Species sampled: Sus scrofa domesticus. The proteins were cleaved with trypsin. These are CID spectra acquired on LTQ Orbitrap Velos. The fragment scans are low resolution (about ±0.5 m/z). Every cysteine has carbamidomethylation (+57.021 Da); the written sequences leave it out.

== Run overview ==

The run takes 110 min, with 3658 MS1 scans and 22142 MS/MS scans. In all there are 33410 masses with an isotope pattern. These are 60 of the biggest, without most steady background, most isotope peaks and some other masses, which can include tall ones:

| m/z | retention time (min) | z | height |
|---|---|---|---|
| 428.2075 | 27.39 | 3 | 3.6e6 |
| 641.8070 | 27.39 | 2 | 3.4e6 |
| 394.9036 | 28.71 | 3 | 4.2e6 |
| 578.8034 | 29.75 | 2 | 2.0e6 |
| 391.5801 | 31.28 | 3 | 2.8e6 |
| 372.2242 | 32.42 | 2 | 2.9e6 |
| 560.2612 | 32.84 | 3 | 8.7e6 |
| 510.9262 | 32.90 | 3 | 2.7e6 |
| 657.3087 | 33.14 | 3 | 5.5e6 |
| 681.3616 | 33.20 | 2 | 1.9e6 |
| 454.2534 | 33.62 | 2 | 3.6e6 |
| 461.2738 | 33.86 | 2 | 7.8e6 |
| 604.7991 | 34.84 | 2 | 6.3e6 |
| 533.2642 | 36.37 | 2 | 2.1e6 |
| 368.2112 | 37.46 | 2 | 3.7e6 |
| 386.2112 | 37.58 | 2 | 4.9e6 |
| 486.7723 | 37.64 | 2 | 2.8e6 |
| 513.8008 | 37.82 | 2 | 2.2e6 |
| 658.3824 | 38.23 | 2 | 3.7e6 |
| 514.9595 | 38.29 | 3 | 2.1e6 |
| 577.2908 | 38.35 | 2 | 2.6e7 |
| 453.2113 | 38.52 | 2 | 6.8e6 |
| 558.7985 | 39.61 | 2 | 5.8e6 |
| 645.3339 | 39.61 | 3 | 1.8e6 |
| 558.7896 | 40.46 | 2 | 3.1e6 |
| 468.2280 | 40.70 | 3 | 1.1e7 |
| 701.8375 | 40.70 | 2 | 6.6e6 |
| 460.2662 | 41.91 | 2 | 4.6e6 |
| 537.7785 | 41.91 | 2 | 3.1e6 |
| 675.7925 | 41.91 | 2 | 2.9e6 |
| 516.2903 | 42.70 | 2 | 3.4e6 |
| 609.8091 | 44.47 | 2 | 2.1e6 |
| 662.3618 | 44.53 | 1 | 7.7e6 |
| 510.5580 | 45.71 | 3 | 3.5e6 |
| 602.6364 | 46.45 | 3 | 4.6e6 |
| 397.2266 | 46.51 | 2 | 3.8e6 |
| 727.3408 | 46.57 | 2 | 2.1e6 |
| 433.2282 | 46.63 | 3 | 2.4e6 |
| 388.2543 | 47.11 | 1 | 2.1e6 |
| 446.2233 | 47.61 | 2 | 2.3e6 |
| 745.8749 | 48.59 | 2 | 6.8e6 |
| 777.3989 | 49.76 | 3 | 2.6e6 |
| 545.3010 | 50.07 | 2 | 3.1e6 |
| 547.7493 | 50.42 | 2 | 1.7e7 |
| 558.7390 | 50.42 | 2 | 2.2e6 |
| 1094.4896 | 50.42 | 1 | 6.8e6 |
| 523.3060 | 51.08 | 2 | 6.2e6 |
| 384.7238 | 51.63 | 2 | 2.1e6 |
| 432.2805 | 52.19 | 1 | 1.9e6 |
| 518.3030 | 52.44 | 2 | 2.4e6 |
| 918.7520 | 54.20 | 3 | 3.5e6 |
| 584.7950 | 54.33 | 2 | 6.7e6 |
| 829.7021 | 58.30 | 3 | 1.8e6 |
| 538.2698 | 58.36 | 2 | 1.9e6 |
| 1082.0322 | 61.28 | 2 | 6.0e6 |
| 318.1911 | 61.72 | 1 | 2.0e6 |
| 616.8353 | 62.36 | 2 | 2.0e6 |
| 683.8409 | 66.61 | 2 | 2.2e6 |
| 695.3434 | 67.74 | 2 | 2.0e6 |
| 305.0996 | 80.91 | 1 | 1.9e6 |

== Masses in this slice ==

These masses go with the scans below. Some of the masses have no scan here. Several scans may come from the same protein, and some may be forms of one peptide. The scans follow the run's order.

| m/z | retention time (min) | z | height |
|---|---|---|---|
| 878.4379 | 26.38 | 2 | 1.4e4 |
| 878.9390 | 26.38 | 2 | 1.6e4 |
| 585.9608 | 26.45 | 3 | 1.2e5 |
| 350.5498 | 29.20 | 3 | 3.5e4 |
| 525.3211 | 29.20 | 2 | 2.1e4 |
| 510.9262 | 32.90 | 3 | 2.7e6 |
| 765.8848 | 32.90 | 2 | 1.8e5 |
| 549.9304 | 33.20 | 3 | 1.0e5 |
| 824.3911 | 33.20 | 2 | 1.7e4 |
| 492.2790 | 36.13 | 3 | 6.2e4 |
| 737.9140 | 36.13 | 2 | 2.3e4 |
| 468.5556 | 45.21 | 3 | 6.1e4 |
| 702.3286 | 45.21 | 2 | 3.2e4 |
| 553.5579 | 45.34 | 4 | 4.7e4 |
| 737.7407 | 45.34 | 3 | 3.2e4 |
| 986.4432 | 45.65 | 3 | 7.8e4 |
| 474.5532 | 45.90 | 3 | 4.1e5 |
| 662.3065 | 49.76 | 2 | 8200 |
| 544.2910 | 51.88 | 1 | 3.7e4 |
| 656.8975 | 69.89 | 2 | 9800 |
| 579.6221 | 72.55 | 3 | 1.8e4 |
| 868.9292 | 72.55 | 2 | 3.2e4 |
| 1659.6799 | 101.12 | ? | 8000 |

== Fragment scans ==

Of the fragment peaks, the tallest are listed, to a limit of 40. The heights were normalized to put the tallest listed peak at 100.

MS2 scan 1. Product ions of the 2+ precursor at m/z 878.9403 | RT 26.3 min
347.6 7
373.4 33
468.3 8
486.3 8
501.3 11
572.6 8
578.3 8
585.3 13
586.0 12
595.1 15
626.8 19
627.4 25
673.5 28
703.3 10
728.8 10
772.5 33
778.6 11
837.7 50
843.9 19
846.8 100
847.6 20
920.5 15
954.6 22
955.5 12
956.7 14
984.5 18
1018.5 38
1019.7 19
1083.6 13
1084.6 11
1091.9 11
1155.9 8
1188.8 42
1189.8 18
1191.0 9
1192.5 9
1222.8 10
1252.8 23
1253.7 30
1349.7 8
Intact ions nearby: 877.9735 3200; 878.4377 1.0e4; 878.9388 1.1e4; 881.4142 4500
Matched peaks: 373.4 [y3], 501.3 [y4], 673.5 [y6], 772.5 [y7], 1018.5 [y9], 1252.8 [y11], 778.6 [y14++], 984.5 [b9], 1083.6 [b10], 486.3 [b5-H2O], 1084.6 [b10 iso1]
Peptide call: SLSSEPHM(+15.99)VVTAQPTR with an M+1 precursor
Estimated confidence: 99%
Protein: Actin like 9 (ACTL9, A0A4X1VLN3)

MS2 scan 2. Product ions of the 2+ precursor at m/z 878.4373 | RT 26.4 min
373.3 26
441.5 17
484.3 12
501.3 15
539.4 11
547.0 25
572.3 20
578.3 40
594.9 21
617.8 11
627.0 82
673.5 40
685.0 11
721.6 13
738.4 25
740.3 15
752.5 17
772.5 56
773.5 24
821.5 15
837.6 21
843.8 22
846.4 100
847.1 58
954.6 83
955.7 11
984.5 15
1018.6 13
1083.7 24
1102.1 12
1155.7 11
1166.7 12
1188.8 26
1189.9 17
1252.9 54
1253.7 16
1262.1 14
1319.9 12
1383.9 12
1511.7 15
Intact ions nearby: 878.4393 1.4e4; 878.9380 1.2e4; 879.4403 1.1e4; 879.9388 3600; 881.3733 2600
Matched peaks: 373.3 [y3], 501.3 [y4], 572.3 [y5], 673.5 [y6], 772.5 [y7], 1018.6 [y9], 1155.7 [y10], 578.3 [y10++], 1252.9 [y11], 627.0 [y11++], 738.4 [b7], 984.5 [b9], 1083.7 [b10], 1383.9 [b13], 1166.7 [b11-H2O], 773.5 [y7 iso1], 1253.7 [y11 iso1]
Peptide call: SLSSEPHM(+15.99)VVTAQPTR
Estimated confidence: 99%
Protein: Actin like 9 (ACTL9, A0A4X1VLN3)

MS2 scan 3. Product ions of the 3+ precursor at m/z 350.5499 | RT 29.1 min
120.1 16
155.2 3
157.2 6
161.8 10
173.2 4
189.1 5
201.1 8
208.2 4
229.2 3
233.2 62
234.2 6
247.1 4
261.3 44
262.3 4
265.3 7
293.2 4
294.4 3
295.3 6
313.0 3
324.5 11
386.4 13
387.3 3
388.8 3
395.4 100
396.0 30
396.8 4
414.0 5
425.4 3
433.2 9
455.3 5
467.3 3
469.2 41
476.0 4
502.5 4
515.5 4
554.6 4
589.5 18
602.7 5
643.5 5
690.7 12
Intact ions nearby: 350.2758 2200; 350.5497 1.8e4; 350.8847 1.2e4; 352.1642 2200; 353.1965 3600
Matched peaks: 502.5 [y5], 589.5 [y6], 295.3 [y6++], 690.7 [y7], 395.4 [y8++], 469.2 [y9++], 261.3 [b2], 386.4 [y8-H2O++], 233.2 [a2], 120.1 [immonium F]
Peptide call: LFVTSGGLKK
Estimated confidence: 99%
Protein: Sperm-associated antigen 6 (A0A8D1RJK4)

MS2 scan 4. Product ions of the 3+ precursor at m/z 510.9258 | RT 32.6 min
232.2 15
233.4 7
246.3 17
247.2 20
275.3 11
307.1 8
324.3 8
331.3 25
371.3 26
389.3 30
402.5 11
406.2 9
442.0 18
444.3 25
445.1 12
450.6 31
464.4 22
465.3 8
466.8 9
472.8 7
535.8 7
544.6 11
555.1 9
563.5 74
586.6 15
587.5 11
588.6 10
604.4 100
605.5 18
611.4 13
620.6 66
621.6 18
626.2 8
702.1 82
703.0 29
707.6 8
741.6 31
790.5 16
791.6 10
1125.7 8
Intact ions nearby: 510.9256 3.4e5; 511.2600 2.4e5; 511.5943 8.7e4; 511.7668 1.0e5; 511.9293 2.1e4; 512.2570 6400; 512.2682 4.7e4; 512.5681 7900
Matched peaks: 232.2 [y2], 331.3 [y3], 444.3 [y4], 741.6 [y6], 371.3 [y6++], 1125.7 [y9], 563.5 [y9++], 620.6 [y10++], 702.1 [y11++], 406.2 [b3], 790.5 [b6], 544.6 [b8++], 611.4 [y10-H2O++], 275.3 [b2-NH3], 389.3 [b3-NH3], 464.4 [y7++ or b7++], 604.4 [y5 or b5], 791.6 [b6 iso1]
Peptide call: KYNPTWHCIVGR
Estimated confidence: 99%
Protein: Dynein light chain (DYNLL2, A0A4X1SKB8)

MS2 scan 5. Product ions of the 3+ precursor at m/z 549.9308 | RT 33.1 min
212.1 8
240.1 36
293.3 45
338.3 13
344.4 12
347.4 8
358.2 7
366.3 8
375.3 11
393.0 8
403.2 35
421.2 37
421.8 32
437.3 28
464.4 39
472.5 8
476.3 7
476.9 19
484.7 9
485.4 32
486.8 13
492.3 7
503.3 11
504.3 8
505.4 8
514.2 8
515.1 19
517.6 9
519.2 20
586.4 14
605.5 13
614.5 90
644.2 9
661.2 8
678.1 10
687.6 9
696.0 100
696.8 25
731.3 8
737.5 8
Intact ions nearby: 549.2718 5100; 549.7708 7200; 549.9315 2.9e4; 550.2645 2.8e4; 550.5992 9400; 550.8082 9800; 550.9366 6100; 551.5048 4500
Matched peaks: 338.3 [y2], 437.3 [y3], 344.4 [y5++], 393.0 [y6++], 485.4 [y8++], 614.5 [y10++], 696.0 [y11++], 464.4 [y11+++], 737.5 [b12++], 476.3 [y8-H2O++], 240.1 [b2-H2O], 403.2 [b3-H2O], 661.2 [b5-H2O], 472.5 [b8-H2O++], 421.2 [b3 or y7++], 687.6 [y5 or y11-NH3++]
Peptide call: EQYEEQGPHIVYR
Estimated confidence: 99%
Protein: Actin like 9 (ACTL9, A0A4X1VLN3)

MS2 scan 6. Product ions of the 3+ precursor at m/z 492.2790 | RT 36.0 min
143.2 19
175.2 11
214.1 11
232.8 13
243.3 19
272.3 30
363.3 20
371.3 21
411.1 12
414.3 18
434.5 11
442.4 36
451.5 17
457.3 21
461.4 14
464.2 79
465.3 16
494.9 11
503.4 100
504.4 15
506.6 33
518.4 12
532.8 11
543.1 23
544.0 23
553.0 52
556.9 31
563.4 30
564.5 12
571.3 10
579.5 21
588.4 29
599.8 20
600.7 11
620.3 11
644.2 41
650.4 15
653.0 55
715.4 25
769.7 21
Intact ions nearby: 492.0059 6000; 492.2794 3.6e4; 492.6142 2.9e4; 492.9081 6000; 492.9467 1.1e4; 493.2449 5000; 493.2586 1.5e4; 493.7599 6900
Matched peaks: 175.2 [y1], 363.3 [y3], 464.2 [y4], 232.8 [y4++], 563.4 [y5], 650.4 [y6], 503.4 [y10++], 553.0 [y11++], 588.4 [y12++], 653.0 [y13++], 371.3 [b4], 457.3 [b10++], 506.6 [b11++], 556.9 [b12++], 143.2 [a2], 272.3 [a3], 465.3 [y4 iso1], 564.5 [y5 iso1]
Peptide call: GIEAVGGKLSVTSTR
Estimated confidence: 99%
Protein: Cytochrome b-c1 complex subunit 2, mitochondrial (A0A480ZC83)

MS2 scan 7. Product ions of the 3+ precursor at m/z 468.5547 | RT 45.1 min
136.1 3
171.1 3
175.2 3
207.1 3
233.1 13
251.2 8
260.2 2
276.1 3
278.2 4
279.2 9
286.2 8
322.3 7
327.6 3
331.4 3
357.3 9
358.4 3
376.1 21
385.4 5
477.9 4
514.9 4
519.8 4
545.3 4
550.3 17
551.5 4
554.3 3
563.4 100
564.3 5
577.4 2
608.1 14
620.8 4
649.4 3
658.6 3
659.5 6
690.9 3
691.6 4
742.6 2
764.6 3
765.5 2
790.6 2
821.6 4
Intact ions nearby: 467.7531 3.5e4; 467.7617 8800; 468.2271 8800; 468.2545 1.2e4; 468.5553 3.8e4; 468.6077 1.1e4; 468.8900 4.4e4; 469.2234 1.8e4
Relative to scan 4, this peptide measures about 127.11 Da lighter. Recurring here: that scan's y3 and y9++. Shifted by that mass: that scan's b3 to 279.2 (b2 here).
Matched peaks: 175.2 [y1], 331.4 [y3], 514.9 [y8++], 563.4 [y9++], 279.2 [b2], 251.2 [a2], 376.1 [b3 or y9+++]
Peptide call: YN(+0.98)PTWHCIVGR
Estimated confidence: 85%
Protein: Dynein light chain (DYNLL2, A0A4X1SKB8)

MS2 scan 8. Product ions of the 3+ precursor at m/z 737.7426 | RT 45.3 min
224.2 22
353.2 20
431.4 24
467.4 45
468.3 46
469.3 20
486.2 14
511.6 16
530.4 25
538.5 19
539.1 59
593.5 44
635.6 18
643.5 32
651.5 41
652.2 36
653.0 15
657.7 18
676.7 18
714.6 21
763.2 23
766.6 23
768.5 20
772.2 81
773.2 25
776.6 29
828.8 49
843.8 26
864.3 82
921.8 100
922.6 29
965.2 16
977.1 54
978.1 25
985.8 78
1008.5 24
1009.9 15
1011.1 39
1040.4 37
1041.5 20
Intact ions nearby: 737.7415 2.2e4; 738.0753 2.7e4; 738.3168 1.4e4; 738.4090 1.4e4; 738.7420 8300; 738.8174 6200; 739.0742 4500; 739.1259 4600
Matched peaks: 431.4 [y3], 530.4 [y4], 643.5 [y5], 593.5 [y10++], 772.2 [y13++], 828.8 [y14++], 864.3 [y15++], 921.8 [y16++], 985.8 [y17++], 763.2 [y13-H2O++], 224.2 [b2-H2O], 467.4 [b4-H2O], 468.3 [b4-NH3], 766.6 [b7-H2O], 1008.5 [b9-H2O], 353.2 [b3-NH3 or y9+++], 657.7 [y17+++ or y11++], 714.6 [y6 or y12++]
Peptide call: QIQDAIDLEKSQQALVQKR
Estimated confidence: 99%
Protein: ATP synthase subunit b (A0A4X1TA12)

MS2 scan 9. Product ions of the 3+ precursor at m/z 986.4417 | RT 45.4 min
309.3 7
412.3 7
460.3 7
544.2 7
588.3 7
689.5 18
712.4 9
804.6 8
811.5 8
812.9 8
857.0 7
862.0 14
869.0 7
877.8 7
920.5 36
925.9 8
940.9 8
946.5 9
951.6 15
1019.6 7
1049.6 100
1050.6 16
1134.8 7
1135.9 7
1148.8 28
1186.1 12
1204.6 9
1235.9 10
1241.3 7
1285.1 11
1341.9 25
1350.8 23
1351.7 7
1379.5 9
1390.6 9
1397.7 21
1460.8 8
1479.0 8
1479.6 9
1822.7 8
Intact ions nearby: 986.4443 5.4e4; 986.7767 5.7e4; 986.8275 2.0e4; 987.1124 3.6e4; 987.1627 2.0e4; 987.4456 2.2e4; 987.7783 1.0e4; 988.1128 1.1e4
Matched peaks: 460.3 [y4], 588.3 [y5], 689.5 [y6], 920.5 [y8], 1049.6 [y9], 1148.8 [y10], 1235.9 [y11], 1350.8 [y12], 1479.0 [y13], 877.8 [y15++], 412.3 [b4], 712.4 [b7], 946.5 [b9], 1204.6 [b11], 1479.6 [b13], 862.0 [b15++], 1019.6 [b18++], 1285.1 [b23++], 1341.9 [b24++], 1460.8 [y13-H2O], 1050.6 [y9 iso1]
Peptide call: AVIKNADM(+15.99)SEEM(+15.99)QQDSVECATQALEK
Estimated confidence: 99%
Protein: a variant or close relative of Dynein light chain (DYNLL2, A0A4X1SKB8)

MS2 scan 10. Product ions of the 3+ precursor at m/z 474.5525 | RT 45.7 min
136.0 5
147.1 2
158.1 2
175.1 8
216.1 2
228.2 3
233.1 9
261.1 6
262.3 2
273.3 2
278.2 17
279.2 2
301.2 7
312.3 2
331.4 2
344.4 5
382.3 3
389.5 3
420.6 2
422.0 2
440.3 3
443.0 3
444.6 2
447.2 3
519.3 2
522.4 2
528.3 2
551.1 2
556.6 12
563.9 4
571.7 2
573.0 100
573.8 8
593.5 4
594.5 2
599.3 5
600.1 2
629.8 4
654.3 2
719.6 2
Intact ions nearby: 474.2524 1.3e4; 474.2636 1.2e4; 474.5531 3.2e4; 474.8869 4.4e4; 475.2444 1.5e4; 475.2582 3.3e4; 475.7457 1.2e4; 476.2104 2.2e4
Matched peaks: nothing assigned
Peptide call: none found

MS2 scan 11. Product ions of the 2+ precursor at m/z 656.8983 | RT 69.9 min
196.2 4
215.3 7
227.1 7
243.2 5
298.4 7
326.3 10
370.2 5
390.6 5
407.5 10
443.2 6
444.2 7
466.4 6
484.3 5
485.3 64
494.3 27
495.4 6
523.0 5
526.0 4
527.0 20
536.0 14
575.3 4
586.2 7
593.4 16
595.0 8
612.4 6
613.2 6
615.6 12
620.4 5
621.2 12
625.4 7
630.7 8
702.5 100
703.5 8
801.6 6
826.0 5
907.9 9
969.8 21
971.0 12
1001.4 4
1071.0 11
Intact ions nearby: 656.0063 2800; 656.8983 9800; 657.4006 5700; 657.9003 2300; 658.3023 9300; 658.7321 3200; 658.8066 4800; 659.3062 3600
Matched peaks: 407.5 [y3], 702.5 [y6], 801.6 [y7], 969.8 [y9], 485.3 [y9++], 1071.0 [y10], 536.0 [y10++], 527.0 [y10-H2O++], 326.3 [b3-H2O], 494.3 [b5-H2O], 593.4 [b6-H2O], 215.3 [a2], 484.3 [a5], 495.4 [b5-H2O iso1], 703.5 [y6 iso1], 971.0 [y9 iso1]
Peptide call: ELTPAVPVVFIK
Estimated confidence: 90%
Protein: Dynein axonemal heavy chain 17 (DNAH17, A0A8D0VEH4)

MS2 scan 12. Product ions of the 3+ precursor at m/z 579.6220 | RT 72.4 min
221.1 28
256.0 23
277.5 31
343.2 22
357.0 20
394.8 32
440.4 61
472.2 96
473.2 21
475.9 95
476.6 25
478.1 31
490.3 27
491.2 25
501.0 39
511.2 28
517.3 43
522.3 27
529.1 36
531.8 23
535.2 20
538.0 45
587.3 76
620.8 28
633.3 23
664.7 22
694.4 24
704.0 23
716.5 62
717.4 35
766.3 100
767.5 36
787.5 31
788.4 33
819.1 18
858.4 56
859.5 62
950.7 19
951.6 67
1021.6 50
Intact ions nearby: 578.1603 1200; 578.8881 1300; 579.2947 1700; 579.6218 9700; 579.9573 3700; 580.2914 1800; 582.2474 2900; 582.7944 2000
Matched peaks: 472.2 [y4], 587.3 [y5], 716.5 [y6], 787.5 [y7], 858.4 [y8], 766.3 [b6], 440.4 [b7++], 475.9 [b8++], 1021.6 [b9], 633.3 [b11++], 522.3 [b4-NH3], 511.2 [a4 or b9++], 473.2 [y4 iso1], 717.4 [y6 iso1], 767.5 [b6 iso1]
Peptide call: DM(+15.99)IYQVLAAEDPSLR
Estimated confidence: 90%
Protein: Sepiapterin reductase (SPR, A0A480ZCU6)

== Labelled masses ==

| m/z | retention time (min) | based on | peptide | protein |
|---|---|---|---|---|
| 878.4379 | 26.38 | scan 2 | SLSSEPHM(+15.99)VVTAQPTR | ACTL9 |
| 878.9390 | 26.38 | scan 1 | SLSSEPHM(+15.99)VVTAQPTR with an M+1 precursor | ACTL9 |
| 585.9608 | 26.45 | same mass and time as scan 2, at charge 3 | SLSSEPHM(+15.99)VVTAQPTR | ACTL9 |
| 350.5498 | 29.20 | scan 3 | LFVTSGGLKK | Sperm-associated antigen 6 (A0A8D1RJK4) |
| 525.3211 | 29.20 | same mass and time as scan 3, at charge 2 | LFVTSGGLKK | Sperm-associated antigen 6 (A0A8D1RJK4) |
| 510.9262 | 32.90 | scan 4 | KYNPTWHCIVGR | DYNLL2 |
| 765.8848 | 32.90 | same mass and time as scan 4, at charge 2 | KYNPTWHCIVGR | DYNLL2 |
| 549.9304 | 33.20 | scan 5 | EQYEEQGPHIVYR | ACTL9 |
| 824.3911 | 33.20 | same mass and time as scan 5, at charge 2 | EQYEEQGPHIVYR | ACTL9 |
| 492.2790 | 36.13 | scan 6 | GIEAVGGKLSVTSTR | Cytochrome b-c1 complex subunit 2, mitochondrial (A0A480ZC83) |
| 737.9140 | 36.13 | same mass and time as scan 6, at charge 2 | GIEAVGGKLSVTSTR | Cytochrome b-c1 complex subunit 2, mitochondrial (A0A480ZC83) |
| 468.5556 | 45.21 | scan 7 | YN(+0.98)PTWHCIVGR | DYNLL2 |
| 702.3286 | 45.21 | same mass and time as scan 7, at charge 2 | YN(+0.98)PTWHCIVGR | DYNLL2 |
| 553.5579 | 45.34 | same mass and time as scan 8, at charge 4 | QIQDAIDLEKSQQALVQKR | ATP synthase subunit b (A0A4X1TA12) |
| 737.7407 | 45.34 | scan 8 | QIQDAIDLEKSQQALVQKR | ATP synthase subunit b (A0A4X1TA12) |
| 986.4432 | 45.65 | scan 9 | AVIKNADM(+15.99)SEEM(+15.99)QQDSVECATQALEK | a variant or close relative of DYNLL2 |
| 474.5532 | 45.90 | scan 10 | unassigned | - |
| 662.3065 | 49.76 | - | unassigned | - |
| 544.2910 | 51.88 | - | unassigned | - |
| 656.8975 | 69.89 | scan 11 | ELTPAVPVVFIK | DNAH17 |
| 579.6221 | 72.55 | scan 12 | DM(+15.99)IYQVLAAEDPSLR | SPR |
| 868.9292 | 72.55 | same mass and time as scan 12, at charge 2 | DM(+15.99)IYQVLAAEDPSLR | SPR |
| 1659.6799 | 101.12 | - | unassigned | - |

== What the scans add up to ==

- Scans 1, 2 and 5: 2 peptides of Actin like 9 (ACTL9, A0A4X1VLN3). These scans cover residues 361-376 and 401-413 of its 416 residues.
- Scans 4, 7 and 9: 3 peptides of Dynein light chain (DYNLL2, A0A4X1SKB8) or of its close relatives.